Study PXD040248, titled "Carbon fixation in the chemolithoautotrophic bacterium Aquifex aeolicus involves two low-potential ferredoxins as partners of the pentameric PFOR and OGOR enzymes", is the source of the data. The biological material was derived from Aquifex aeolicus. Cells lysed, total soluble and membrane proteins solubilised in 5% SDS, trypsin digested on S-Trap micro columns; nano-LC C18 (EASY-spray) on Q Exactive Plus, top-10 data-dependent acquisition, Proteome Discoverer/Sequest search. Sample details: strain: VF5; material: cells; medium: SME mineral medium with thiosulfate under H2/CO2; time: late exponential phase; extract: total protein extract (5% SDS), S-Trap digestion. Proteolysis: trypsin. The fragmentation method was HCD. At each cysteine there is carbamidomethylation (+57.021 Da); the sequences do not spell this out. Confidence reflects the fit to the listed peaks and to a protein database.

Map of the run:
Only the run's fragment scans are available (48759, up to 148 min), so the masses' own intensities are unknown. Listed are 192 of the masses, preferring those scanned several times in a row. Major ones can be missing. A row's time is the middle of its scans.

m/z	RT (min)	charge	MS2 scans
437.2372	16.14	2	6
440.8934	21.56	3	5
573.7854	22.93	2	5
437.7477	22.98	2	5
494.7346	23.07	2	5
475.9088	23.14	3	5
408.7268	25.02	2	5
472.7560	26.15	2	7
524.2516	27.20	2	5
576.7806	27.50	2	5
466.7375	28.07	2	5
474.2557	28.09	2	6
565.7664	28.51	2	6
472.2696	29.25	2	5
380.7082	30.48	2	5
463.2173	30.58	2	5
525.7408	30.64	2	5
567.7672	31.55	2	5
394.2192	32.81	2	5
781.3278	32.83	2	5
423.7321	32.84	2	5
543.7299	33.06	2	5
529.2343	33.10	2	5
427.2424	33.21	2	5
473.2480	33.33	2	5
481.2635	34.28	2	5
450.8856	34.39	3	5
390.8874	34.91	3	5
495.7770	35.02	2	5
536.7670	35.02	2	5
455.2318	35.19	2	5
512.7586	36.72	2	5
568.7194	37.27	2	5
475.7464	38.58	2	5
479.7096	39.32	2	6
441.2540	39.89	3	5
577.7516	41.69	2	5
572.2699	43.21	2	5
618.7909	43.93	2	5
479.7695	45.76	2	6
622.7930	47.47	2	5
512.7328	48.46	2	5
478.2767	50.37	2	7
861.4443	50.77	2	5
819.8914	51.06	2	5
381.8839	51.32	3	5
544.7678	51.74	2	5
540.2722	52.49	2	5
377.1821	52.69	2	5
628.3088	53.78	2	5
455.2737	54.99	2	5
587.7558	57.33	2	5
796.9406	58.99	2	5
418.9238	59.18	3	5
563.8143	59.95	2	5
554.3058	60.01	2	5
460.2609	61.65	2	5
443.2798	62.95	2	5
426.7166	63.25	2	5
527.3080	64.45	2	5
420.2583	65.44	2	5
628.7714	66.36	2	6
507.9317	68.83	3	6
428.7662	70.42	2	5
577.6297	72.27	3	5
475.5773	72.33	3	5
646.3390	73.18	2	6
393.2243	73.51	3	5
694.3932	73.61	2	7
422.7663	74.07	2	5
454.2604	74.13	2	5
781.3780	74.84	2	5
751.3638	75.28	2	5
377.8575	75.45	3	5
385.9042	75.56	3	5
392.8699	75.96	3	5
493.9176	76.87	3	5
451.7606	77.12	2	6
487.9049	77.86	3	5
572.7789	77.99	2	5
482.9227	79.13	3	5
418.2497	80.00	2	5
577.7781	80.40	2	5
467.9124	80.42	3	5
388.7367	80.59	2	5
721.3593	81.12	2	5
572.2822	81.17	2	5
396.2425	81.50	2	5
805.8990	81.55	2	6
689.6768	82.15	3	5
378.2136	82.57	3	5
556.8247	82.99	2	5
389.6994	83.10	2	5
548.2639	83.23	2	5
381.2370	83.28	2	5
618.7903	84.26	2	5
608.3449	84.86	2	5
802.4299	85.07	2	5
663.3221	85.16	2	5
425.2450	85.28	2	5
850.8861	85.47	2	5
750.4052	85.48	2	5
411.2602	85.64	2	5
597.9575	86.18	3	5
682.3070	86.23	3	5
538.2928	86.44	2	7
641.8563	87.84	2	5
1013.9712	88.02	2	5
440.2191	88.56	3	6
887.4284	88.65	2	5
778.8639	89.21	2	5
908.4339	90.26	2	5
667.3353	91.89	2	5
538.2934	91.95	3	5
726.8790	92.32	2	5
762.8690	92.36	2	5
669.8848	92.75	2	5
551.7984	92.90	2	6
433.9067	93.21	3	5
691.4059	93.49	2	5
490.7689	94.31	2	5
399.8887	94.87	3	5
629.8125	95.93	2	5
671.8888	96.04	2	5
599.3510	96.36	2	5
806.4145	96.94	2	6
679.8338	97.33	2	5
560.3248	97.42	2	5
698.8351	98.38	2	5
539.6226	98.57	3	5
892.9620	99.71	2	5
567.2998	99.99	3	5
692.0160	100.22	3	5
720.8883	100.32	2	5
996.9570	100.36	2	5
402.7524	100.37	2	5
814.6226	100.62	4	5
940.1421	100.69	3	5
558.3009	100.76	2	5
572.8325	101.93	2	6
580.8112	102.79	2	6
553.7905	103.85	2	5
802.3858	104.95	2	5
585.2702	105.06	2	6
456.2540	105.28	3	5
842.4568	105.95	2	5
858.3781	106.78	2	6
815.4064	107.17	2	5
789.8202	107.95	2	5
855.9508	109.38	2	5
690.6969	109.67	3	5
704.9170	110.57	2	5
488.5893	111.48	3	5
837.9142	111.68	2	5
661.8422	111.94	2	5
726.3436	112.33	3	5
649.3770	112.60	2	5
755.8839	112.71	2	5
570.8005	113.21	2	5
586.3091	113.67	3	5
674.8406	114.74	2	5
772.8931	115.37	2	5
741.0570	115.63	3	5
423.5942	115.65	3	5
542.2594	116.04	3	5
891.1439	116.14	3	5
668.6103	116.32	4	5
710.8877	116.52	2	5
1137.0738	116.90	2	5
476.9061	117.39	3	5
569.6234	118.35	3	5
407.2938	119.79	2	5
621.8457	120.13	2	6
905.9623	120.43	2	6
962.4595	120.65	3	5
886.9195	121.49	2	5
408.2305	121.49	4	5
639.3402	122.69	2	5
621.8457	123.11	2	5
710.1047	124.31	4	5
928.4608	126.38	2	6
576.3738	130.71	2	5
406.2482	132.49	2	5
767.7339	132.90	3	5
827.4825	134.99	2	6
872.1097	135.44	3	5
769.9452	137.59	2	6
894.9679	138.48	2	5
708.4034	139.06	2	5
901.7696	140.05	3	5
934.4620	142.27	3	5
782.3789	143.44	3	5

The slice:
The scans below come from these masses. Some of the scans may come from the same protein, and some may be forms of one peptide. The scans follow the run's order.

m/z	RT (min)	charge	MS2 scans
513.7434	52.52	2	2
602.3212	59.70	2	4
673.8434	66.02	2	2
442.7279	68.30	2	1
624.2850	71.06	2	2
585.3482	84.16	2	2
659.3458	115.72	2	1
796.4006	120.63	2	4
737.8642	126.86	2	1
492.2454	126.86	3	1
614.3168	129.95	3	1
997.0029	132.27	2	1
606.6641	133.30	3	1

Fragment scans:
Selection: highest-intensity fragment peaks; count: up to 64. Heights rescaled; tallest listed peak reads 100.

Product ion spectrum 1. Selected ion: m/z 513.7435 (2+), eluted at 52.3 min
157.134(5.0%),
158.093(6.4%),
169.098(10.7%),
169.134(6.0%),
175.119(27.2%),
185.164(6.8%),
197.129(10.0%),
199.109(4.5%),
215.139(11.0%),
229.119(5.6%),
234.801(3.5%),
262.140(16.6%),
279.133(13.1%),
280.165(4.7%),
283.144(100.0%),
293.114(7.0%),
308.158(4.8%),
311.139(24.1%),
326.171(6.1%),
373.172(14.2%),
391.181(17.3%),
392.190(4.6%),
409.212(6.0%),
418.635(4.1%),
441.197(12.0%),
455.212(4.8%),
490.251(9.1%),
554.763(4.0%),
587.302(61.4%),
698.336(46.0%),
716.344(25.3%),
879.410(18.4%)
Assignments: 283.144 [a2]; 587.302 [y5]; 698.336 [y6-H2O]; 716.344 [y6]; 311.139 [b2]; 879.410 [y7]; 391.181 [y3]; 262.140 [y2]; 373.172 [y3-H2O]; 441.197 [internal PVED]; 197.129 [internal PV]; 490.251 [y4]; 293.114 [internal YE]; 326.171 [internal EPV]; 169.134 [internal PV-CO]; 229.119 [internal VE]; 308.158 [internal EPV-H2O]; 455.212 [internal EPVE]
ID: FYEPVEDK
Estimated probability: 0.99
Source protein: Anthranilate synthase component 1 (trpE, O66849)

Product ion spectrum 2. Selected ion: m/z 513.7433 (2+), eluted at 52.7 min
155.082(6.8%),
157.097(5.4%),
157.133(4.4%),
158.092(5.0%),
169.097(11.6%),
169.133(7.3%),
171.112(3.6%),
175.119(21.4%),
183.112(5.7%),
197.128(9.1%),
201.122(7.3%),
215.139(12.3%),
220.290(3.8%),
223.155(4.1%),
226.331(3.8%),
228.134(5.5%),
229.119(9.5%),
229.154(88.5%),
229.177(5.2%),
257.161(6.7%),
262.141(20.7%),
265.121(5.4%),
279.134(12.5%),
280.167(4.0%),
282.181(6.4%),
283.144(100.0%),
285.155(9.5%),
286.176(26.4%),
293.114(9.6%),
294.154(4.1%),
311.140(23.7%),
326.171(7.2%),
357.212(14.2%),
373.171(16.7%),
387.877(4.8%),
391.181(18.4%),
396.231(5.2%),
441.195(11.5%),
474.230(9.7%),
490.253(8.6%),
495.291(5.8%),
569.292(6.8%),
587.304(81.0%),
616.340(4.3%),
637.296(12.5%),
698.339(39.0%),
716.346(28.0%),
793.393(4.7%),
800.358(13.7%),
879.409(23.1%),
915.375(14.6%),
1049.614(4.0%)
The same precursor as scan 1 and at about the same time. Shared peaks include that scan's b2, y2, y3, y4, y5, y6 and y7.
Assignments: 283.144 [a2]; 587.304 [y5]; 698.339 [y6-H2O]; 716.346 [y6]; 311.140 [b2]; 879.409 [y7]; 262.141 [y2]; 391.181 [y3]; 373.171 [y3-H2O]; 441.195 [internal PVED]; 293.114 [internal YE]; 285.155 [y5-H2O 2+]; 229.119 [internal VE]; 197.128 [internal PV]; 490.253 [y4]; 201.122 [internal VE-CO]; 169.133 [internal PV-CO]; 326.171 [internal EPV]; 569.292 [y5-H2O]; 265.121 [internal YE-CO]; 294.154 [y5 2+]
ID: FYEPVEDK
Estimated probability: 0.99
Source protein: Anthranilate synthase component 1 (trpE, O66849)

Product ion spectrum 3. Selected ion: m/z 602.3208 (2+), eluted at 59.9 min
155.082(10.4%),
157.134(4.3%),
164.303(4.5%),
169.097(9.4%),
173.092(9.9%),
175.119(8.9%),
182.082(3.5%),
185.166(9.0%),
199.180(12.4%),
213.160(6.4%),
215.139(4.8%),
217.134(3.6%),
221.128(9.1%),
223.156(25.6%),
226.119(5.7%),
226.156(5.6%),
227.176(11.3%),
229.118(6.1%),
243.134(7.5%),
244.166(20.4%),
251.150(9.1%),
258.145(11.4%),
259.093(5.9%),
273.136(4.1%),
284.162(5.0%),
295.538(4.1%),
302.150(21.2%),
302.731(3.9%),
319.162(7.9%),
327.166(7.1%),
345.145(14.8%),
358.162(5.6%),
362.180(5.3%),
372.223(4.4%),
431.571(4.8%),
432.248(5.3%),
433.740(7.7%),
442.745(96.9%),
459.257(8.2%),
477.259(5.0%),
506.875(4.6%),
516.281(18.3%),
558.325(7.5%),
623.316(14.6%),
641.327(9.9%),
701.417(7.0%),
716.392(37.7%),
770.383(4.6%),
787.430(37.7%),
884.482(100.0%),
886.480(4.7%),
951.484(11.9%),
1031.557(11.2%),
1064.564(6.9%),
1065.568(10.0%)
Assignments: 884.482 [y10]; 442.745 [y10 2+]; 716.392 [y8]; 787.430 [y9]; 302.150 [b3-H2O]; 244.166 [y2]; 516.281 [y11 2+]; 258.145 [internal GTV]; 1031.557 [y11]; 155.082 [b2-H2O]; 173.092 [b2]; 169.097 [internal PA]; 459.257 [y5]; 433.740 [y10-H2O 2+]; 558.325 [y6]; 327.166 [internal PAGT]; 226.119 [internal PAG]; 226.156 [y2-H2O]; 372.223 [y4]
ID: ATFPAGTVSGAPK
Estimated probability: 0.99
Source protein: Anthranilate synthase component 1 (trpE, O66849)

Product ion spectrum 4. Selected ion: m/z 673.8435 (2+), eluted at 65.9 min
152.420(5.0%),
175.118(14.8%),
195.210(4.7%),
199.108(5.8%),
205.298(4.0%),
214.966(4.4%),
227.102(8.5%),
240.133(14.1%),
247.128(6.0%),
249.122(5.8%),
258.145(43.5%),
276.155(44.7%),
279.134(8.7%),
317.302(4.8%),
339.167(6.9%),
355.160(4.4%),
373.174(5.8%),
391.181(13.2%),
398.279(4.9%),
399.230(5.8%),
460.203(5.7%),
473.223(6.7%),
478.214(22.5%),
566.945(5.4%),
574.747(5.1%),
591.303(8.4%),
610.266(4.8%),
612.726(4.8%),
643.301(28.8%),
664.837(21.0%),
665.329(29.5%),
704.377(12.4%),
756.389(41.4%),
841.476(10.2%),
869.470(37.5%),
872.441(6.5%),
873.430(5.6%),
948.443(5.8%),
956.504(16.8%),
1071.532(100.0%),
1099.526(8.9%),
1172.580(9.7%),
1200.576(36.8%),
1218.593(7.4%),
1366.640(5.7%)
Assignments: 1071.532 [b9]; 276.155 [y2]; 258.145 [y2-H2O]; 756.389 [b6]; 869.470 [b7]; 1200.576 [b10]; 665.329 [p-NH3 2+]; 643.301 [b5]; 478.214 [y4]; 664.837 [p-H2O 2+]; 956.504 [b8]; 391.181 [y3]; 704.377 [y6]; 841.476 [a7]; 1172.580 [y10-H2O]; 591.303 [y5]; 373.174 [y3-H2O]; 399.230 [b3]; 948.443 [y8]; 460.203 [y4-H2O]
ID: RLEEDLLSDEK
Estimated probability: 0.99
Source protein: Anthranilate synthase component 1 (trpE, O66849)

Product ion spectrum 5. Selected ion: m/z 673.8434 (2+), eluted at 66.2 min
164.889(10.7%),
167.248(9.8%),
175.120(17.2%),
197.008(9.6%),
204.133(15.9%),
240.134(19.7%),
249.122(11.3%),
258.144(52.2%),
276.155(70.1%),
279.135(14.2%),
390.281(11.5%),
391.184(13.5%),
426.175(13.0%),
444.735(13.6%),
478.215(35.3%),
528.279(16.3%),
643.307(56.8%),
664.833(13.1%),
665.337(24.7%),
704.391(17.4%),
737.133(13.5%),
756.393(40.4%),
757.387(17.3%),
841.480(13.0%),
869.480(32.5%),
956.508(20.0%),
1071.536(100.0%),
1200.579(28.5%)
Same precursor as scan 4 and at about the same time. The peaks in common include scan 4's b7, b8, b9, b10, y2, y3, y4 and y6.
Assignments: 1071.536 [b9]; 276.155 [y2]; 643.307 [b5]; 258.144 [y2-H2O]; 756.393 [b6]; 478.215 [y4]; 869.480 [b7]; 1200.579 [b10]; 665.337 [p-NH3 2+]; 956.508 [b8]; 704.391 [y6]; 528.279 [b4]; 391.184 [y3]; 664.833 [p-H2O 2+]; 841.480 [a7]
ID: RLEEDLLSDEK
Estimated probability: 0.99
Source protein: Anthranilate synthase component 1 (trpE, O66849)

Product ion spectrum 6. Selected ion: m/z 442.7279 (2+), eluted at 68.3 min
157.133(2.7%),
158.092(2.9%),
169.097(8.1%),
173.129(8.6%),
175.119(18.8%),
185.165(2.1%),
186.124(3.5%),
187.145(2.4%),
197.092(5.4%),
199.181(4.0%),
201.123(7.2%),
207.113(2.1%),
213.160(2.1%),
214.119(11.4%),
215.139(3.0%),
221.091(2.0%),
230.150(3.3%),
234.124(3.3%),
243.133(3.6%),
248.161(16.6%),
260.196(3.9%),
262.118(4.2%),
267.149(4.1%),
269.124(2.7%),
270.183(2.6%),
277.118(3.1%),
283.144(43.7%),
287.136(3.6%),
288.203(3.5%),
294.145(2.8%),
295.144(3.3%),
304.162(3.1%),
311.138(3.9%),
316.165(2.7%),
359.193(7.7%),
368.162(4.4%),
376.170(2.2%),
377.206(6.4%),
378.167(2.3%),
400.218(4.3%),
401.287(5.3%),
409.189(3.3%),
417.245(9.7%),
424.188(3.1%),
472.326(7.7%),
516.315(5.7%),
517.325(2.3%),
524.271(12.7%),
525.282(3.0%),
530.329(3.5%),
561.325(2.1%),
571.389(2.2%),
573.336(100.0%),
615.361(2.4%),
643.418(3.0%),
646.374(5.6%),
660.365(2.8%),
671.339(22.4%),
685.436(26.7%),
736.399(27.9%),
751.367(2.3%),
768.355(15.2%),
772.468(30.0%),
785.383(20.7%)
Assignments: 671.339 [y5]; 785.383 [y6]; 248.161 [y2]; 768.355 [y6-NH3]; 524.271 [y4]; 214.119 [b2]; 359.193 [y3-H2O]; 377.206 [y3]; 197.092 [b2-NH3]; 186.124 [a2]; 409.189 [internal NFF]; 230.150 [y2-H2O]; 424.188 [internal FFE]; 378.167 [internal FET]
ID: VNFFETK
Estimated probability: 0.99
Source protein: Anthranilate synthase component 1 (trpE, O66849)
Probable second peptide in the scan: FYGVIER, charge 2, m/z 442.24; its peaks: 175.119 [y1]; 304.162 [y2]; 311.138 [b2]; 368.162 [b3]; 417.245 [y3]; 516.315 [y4]; 573.336 [y5]; 736.399 [y6]

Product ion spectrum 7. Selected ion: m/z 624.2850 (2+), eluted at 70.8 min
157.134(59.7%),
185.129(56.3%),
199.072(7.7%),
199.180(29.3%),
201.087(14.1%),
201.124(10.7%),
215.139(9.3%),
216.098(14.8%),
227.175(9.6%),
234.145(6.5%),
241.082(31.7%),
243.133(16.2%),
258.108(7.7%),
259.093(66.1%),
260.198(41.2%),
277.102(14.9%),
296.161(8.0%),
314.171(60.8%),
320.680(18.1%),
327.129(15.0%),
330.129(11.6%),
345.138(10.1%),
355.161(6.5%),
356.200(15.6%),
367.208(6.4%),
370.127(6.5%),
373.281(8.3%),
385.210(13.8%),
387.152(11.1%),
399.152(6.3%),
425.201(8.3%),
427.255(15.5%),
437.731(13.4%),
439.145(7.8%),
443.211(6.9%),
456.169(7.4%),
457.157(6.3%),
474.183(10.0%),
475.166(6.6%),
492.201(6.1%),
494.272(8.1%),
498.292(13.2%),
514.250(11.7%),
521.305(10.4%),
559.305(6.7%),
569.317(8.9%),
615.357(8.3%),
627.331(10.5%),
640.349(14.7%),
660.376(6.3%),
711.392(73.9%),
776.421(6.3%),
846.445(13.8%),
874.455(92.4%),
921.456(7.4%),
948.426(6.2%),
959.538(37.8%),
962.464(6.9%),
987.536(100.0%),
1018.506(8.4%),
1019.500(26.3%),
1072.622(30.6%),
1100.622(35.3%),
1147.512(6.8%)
Assignments: 259.093 [y2-H2O]; 314.171 [b3]; 157.134 [a2]; 185.129 [b2]; 427.255 [b4]; 327.129 [internal ESQ-H2O]; 277.102 [y2]; 498.292 [b5]; 330.129 [internal AEE]; 387.152 [y3-H2O]; 627.331 [b6]; 345.138 [internal ESQ]; 474.183 [y4-H2O]; 296.161 [b3-H2O]; 443.211 [internal EIAE]; 475.166 [y4-NH3]; 492.201 [y4]
ID: AIEIAEESQEE
Estimated probability: 0.99
Source protein: Anthranilate synthase component 1 (trpE, O66849)
Probable second peptide in the scan: RAQNVAAYLIK, charge 2, m/z 623.87; its peaks: 260.198 [y2]; 373.281 [y3]; 569.317 [b5]; 640.349 [b6]; 711.392 [b7]; 874.455 [b8]; 987.536 [b9]; 1100.622 [b10]

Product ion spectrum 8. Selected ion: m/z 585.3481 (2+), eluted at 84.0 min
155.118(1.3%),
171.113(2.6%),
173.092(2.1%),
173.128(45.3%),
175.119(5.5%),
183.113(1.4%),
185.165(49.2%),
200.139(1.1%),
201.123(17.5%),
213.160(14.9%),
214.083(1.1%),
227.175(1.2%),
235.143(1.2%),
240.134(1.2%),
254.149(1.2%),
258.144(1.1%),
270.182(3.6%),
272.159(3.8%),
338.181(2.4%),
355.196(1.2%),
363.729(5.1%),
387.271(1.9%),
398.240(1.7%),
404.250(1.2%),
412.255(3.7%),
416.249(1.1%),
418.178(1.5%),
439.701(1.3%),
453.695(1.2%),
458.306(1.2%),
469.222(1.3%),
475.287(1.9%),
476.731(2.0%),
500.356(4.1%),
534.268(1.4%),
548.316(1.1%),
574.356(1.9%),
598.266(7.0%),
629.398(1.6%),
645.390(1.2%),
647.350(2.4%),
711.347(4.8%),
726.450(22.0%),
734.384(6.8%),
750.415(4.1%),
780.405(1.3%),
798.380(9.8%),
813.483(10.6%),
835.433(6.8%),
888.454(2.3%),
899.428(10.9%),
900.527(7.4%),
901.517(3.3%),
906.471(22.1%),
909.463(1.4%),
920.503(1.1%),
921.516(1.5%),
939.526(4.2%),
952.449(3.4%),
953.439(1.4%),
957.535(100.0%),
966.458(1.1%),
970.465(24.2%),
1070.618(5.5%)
Assignments: 957.535 [y9]; 185.165 [a2]; 726.450 [y6]; 213.160 [b2]; 813.483 [y7]; 175.119 [y1]; 1070.618 [y10]; 363.729 [y6 2+]; 939.526 [y9-H2O]; 500.356 [y4]; 270.182 [b3]; 171.113 [internal IG]; 387.271 [y3]; 398.240 [y7-H2O 2+]; 629.398 [y5]; 227.175 [internal IL]; 240.134 [internal IGS-H2O]; 258.144 [internal IGS]
ID: VIGSSPEILVR
Estimated probability: 0.99
Source protein: Anthranilate synthase component 1 (trpE, O66849)
Probable second peptide in the scan: TVATSIEM[Oxidation]FR, charge 2, m/z 585.79; its peaks: 201.123 [b2]; 272.159 [b3]; 469.222 [y3]; 598.266 [y4]; 711.347 [y5]; 798.380 [y6]; 899.428 [y7]; 970.465 [y8]

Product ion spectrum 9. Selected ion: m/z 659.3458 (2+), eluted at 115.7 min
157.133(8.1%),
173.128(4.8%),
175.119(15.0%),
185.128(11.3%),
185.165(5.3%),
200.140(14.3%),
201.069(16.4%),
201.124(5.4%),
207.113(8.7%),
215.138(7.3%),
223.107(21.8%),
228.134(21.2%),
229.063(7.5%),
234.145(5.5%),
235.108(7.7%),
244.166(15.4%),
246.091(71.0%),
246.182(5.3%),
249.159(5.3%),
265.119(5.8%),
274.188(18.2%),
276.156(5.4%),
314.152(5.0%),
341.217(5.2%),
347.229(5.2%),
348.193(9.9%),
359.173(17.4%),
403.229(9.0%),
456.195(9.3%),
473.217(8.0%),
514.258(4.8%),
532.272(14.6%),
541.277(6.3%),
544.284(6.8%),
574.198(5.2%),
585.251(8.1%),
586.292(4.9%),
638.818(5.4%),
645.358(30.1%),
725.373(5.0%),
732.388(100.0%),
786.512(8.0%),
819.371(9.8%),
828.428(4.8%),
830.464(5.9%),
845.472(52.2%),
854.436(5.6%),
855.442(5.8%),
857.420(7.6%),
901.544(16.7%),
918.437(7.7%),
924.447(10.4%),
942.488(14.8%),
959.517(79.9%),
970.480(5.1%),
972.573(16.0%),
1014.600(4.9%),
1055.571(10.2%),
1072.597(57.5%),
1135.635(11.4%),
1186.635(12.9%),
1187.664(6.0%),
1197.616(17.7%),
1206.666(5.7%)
Assignments: 732.388 [y6]; 959.517 [y8]; 246.091 [b2]; 1072.597 [y9]; 845.472 [y7]; 645.358 [y5]; 228.134 [internal NL]; 274.188 [y2]; 359.173 [b3]; 175.119 [y1]; 942.488 [y8-NH3]; 532.272 [y4]; 200.140 [internal NL-CO]; 1186.635 [y10]; 1055.571 [y9-NH3]; 456.195 [b4-NH3]; 403.229 [y3]; 473.217 [b4]; 229.063 [b2-NH3]; 201.124 [internal LS]; 341.217 [internal LNL]; 514.258 [y4-H2O]; 173.128 [internal LS-CO]
ID: MNLNLSLEEVR
Estimated probability: 0.99
Source protein: Anthranilate synthase component 1 (trpE, O66849)

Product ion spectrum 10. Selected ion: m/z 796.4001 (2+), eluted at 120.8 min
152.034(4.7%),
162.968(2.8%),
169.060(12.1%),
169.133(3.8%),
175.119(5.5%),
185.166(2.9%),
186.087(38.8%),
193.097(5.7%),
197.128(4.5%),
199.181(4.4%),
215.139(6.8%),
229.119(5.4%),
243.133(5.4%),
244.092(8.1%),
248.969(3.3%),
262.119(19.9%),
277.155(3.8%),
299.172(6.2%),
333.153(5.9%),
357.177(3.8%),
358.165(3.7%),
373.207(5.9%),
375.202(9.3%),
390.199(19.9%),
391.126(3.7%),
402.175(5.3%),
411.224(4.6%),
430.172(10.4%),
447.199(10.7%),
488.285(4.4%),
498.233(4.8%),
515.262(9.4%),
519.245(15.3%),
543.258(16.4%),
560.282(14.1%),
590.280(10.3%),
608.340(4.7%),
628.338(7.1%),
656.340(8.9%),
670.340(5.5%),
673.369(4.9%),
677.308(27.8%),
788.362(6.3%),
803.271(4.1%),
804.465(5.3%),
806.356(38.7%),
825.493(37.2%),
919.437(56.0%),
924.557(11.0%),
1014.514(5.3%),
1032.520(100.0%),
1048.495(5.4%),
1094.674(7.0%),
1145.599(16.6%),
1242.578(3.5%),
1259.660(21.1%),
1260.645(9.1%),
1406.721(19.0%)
Assignments: 1032.520 [y10]; 919.437 [y9]; 186.087 [b2]; 806.356 [y8]; 677.308 [y7]; 1259.660 [y12]; 390.199 [y4]; 262.119 [internal FN]; 1406.721 [y13]; 1145.599 [y11]; 543.258 [b5-NH3]; 519.245 [y5]; 560.282 [b5]; 169.060 [b2-NH3]; 447.199 [b4]; 430.172 [b4-NH3]; 590.280 [y6]; 375.202 [internal FNI]; 656.340 [b6-NH3]; 244.092 [internal EGG]; 215.139 [internal LE-CO]; 333.153 [b3]; 243.133 [internal LE]; 1014.514 [y10-H2O]; 673.369 [b6]; 488.285 [internal FNIL]
ID: GQFNILLESAEGGEK
Estimated probability: 0.99
Source protein: Anthranilate synthase component 1 (trpE, O66849)

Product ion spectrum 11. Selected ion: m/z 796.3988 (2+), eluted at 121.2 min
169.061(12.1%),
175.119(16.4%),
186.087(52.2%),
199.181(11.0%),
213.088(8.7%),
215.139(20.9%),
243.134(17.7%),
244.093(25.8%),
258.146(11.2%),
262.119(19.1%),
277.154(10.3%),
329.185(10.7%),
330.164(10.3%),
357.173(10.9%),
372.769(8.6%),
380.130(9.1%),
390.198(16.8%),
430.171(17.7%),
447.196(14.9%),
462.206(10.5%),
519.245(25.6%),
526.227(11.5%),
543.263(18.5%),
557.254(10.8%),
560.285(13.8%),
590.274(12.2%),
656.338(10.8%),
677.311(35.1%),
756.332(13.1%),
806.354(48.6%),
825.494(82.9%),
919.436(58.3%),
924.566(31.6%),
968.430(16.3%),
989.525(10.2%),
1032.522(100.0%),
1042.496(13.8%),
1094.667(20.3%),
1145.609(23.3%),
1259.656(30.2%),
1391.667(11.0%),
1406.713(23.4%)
The same precursor as scan 10 and at about the same time. Shared peaks include scan 10's y6, y7, y8, y9, y10, y11, y12 and y13.
Assignments: 1032.522 [y10]; 919.436 [y9]; 186.087 [b2]; 806.354 [y8]; 677.311 [y7]; 1259.656 [y12]; 244.093 [internal EGG]; 519.245 [y5]; 1406.713 [y13]; 1145.609 [y11]; 215.139 [internal LE-CO]; 262.119 [internal FN]; 543.263 [b5-NH3]; 243.134 [internal LE]; 430.171 [b4-NH3]; 390.198 [y4]; 447.196 [b4]; 560.285 [b5]; 590.274 [y6]; 169.061 [b2-NH3]; 258.146 [y2-H2O]; 656.338 [b6-NH3]; 330.164 [internal LES]
ID: GQFNILLESAEGGEK
Estimated probability: 0.99
Source protein: Anthranilate synthase component 1 (trpE, O66849)

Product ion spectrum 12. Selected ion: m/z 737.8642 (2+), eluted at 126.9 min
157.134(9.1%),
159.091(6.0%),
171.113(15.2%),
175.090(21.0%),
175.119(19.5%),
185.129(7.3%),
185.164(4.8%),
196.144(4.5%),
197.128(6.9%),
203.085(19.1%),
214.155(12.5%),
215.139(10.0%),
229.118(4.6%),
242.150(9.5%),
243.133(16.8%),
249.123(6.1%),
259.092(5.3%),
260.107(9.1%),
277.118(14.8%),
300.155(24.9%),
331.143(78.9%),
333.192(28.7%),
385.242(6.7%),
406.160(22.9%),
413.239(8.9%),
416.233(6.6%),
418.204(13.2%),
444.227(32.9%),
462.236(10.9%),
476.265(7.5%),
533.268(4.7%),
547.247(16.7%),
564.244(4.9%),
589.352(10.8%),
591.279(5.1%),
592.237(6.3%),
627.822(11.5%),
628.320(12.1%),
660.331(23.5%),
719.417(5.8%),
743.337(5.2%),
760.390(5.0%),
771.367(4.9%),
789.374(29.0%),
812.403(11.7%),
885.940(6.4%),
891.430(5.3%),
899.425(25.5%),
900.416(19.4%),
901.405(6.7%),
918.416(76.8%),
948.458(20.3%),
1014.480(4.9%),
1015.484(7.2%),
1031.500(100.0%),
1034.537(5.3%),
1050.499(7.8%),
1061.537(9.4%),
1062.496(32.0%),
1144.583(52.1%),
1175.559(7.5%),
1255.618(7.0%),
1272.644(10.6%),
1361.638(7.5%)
Assignments: 1031.500 [y8]; 331.143 [b3]; 918.416 [y7]; 1144.583 [y9]; 444.227 [b4]; 789.374 [y6]; 660.331 [y5]; 175.090 [a2]; 175.119 [y1]; 203.085 [b2]; 243.133 [internal IE]; 547.247 [y4]; 418.204 [y3]; 214.155 [internal QI-CO]; 628.320 [y10-H2O 2+ iso1]; 627.822 [y10-H2O 2+]; 1272.644 [y10]; 215.139 [internal IE-CO]; 242.150 [internal QI]; 260.107 [internal MQ]; 1255.618 [y10-NH3]; 416.233 [a4]; 259.092 [internal EE]; 1014.480 [y8-NH3]; 771.367 [y6-H2O]
ID: AMQIIEELENER
Estimated probability: 0.99
Source protein: Anthranilate synthase component 1 (trpE, O66849)
Probable second peptide in the scan: LGLELGMNIETQR, charge 2, m/z 737.39; its peaks: 171.113 [b2]; 413.239 [b4]; 533.268 [y4]; 760.390 [y6]; 891.430 [y7]; 948.458 [y8]; 1061.537 [y9]

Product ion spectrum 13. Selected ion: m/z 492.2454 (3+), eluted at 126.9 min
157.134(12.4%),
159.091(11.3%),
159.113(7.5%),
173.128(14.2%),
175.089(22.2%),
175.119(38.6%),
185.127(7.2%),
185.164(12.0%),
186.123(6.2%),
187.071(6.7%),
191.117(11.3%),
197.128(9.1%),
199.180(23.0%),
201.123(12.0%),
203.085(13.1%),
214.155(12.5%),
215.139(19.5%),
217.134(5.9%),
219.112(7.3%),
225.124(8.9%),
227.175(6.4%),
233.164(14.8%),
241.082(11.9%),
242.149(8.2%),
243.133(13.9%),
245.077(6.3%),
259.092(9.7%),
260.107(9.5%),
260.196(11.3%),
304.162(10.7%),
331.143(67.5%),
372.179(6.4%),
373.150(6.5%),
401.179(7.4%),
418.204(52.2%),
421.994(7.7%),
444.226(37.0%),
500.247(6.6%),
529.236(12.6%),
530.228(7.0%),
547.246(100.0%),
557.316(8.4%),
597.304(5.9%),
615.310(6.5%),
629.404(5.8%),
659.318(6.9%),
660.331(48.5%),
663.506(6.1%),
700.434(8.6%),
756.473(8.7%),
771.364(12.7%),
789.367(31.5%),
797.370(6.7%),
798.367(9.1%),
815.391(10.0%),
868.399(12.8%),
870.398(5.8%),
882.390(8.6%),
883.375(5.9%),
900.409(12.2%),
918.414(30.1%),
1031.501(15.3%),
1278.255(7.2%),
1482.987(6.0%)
Same neutral mass as scan 12, at another charge and at about the same time. Recurring here: that scan's b4, y1, y3, y4, y5, y6, y7 and y8.
Assignments: 547.246 [y4]; 331.143 [b3]; 418.204 [y3]; 660.331 [y5]; 175.119 [y1]; 444.226 [b4]; 789.367 [y6]; 918.414 [y7]; 199.180 [internal II-CO]; 175.089 [a2]; 215.139 [internal IE-CO]; 1031.501 [y8]; 243.133 [internal IE]; 203.085 [b2]; 771.364 [y6-H2O]; 529.236 [y4-H2O]; 214.155 [internal QI-CO]; 900.409 [y7-H2O]; 241.082 [internal EE-H2O]; 304.162 [y2]; 815.391 [b7]; 259.092 [internal EE]; 260.107 [internal MQ]; 798.367 [b7-NH3]; 225.124 [internal IE-H2O]; 557.316 [b5]; 242.149 [internal QI]; 401.179 [y3-NH3]; 227.175 [internal II]
ID: AMQIIEELENER
Estimated probability: 0.99
Source protein: Anthranilate synthase component 1 (trpE, O66849)

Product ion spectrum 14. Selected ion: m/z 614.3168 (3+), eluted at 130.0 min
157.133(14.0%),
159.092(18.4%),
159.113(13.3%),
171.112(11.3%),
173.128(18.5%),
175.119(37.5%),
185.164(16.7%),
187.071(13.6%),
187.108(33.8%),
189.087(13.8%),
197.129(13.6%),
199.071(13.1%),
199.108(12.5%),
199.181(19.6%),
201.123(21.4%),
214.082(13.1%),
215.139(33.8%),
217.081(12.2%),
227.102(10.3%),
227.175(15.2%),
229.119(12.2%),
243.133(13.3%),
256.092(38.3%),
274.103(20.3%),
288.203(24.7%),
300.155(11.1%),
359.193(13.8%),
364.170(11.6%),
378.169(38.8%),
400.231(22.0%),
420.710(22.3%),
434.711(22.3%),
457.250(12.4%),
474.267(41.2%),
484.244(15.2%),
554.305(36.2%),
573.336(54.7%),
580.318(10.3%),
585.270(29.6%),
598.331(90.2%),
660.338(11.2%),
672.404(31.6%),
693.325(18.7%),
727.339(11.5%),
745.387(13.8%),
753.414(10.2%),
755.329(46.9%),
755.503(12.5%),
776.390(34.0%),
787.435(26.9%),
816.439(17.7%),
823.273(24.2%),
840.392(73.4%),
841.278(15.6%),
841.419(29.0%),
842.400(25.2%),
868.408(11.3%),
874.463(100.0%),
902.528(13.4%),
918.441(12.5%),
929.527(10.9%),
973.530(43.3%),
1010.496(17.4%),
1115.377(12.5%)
Assignments: 874.463 [y8]; 573.336 [y5]; 755.329 [b6]; 973.530 [y9]; 474.267 [y4]; 378.169 [b6 2+]; 175.119 [y1]; 672.404 [y6]; 585.270 [b10 2+]; 787.435 [y7]; 288.203 [y2]; 434.711 [b7 2+]; 484.244 [b8 2+]; 727.339 [a6]; 868.408 [b7]; 300.155 [internal GEL]
ID: YSHVMHIVSDVVGELR
Estimated probability: 0.99
Source protein: Anthranilate synthase component 1 (trpE, O66849)

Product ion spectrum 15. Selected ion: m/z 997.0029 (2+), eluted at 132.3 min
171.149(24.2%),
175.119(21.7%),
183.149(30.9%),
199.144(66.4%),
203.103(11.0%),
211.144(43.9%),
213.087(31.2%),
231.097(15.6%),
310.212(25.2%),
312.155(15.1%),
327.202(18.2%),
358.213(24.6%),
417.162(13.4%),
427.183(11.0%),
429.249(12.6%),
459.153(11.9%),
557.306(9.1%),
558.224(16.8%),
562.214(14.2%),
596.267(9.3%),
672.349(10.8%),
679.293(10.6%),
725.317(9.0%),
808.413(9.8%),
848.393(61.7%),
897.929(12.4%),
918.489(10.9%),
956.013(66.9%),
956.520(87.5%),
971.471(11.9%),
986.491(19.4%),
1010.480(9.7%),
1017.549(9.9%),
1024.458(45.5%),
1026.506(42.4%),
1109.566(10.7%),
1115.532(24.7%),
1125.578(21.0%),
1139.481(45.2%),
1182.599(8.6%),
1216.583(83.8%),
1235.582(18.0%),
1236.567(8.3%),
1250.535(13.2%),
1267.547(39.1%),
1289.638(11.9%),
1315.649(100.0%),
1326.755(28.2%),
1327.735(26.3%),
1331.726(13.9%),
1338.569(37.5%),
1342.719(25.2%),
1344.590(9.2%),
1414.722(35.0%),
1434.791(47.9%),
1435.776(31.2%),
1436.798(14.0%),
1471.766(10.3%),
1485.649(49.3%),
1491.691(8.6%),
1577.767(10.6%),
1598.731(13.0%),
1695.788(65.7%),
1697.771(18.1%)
Assignments: 199.144 [b2]; 1695.788 [y14]; 848.393 [y14 2+]; 1485.649 [y12]; 1024.458 [y8]; 1139.481 [y9]; 1267.547 [y10]; 1338.569 [y11]; 310.212 [internal VPI]; 358.213 [internal PIF]; 171.149 [a2]; 175.119 [y1]; 1598.731 [y13]; 429.249 [internal PIFA]; 897.929 [y15 2+]; 596.267 [y4]; 557.306 [internal PIFAQ]; 725.317 [y5]
ID: VVVPIFAQN[Deamidated]GIEEEYER
Estimated probability: 0.99
Source protein: Anthranilate synthase component 1 (trpE, O66849)

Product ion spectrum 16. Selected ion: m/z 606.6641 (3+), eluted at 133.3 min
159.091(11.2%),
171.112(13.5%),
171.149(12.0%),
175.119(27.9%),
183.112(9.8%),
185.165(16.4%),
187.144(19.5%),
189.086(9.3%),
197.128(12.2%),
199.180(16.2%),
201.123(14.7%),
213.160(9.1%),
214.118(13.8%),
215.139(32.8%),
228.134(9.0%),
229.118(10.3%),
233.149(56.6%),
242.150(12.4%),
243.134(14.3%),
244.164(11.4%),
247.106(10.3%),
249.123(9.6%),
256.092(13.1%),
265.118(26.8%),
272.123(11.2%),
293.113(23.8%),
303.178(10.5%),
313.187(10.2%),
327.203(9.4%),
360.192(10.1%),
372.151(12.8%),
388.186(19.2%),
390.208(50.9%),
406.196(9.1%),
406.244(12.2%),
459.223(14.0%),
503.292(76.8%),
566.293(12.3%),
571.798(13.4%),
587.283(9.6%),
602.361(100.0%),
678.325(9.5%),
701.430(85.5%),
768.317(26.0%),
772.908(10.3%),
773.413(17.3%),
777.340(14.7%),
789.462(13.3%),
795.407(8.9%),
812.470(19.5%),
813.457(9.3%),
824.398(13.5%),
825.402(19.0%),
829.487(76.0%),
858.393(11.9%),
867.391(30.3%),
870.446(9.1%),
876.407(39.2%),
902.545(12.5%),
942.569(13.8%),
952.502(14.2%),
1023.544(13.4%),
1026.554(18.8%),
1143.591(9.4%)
Assignments: 602.361 [y5]; 701.430 [y6]; 503.292 [y4]; 829.487 [y7]; 390.208 [y3]; 876.407 [b8]; 175.119 [y1]; 265.118 [a2]; 293.113 [b2]; 812.470 [y7-NH3]; 388.186 [b3-H2O]; 185.165 [internal VI-CO]; 201.123 [internal LS]; 777.340 [b7]; 459.223 [b4-H2O]; 942.569 [y8]; 372.151 [internal AQGD]; 242.150 [internal IQ]; 406.244 [y7-H2O 2+]; 858.393 [b8-H2O]; 272.123 [internal GDV]; 303.178 [y2]; 313.187 [internal IAQ]; 183.112 [internal LS-H2O]; 587.283 [b5-H2O]; 327.203 [internal QVV]; 213.160 [internal VI]; 406.196 [b3]; 228.134 [internal QV]
ID: EYIAQGDVIQVVLSQR
Estimated probability: 0.99
Source protein: Anthranilate synthase component 1 (trpE, O66849)

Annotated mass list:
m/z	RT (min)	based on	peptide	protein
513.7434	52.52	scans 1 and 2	FYEPVEDK	trpE
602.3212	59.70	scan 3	ATFPAGTVSGAPK	trpE
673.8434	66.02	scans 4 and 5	RLEEDLLSDEK	trpE
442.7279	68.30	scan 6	VNFFETK	trpE
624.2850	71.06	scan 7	AIEIAEESQEE	trpE
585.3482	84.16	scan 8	VIGSSPEILVR	trpE
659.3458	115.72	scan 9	MNLNLSLEEVR	trpE
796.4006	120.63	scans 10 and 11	GQFNILLESAEGGEK	trpE
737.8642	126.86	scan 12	AMQIIEELENER	trpE
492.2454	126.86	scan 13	AMQIIEELENER	trpE
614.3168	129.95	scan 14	YSHVMHIVSDVVGELR	trpE
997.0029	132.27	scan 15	VVVPIFAQN[Deamidated]GIEEEYER	trpE
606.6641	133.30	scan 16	EYIAQGDVIQVVLSQR	trpE

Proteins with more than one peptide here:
- Scans 1, 2, 3, 4, 5, 6, 7, 8, 9, 10, 11, 12, 13, 14, 15 and 16: 12 peptides of Anthranilate synthase component 1 (trpE, O66849). These scans cover residues 1-11, 44-58, 88-94, 133-140, 170-186, 236-251, 286-296, 322-332, 368-383, 394-406, 409-420 and 484-494 of its 494 residues.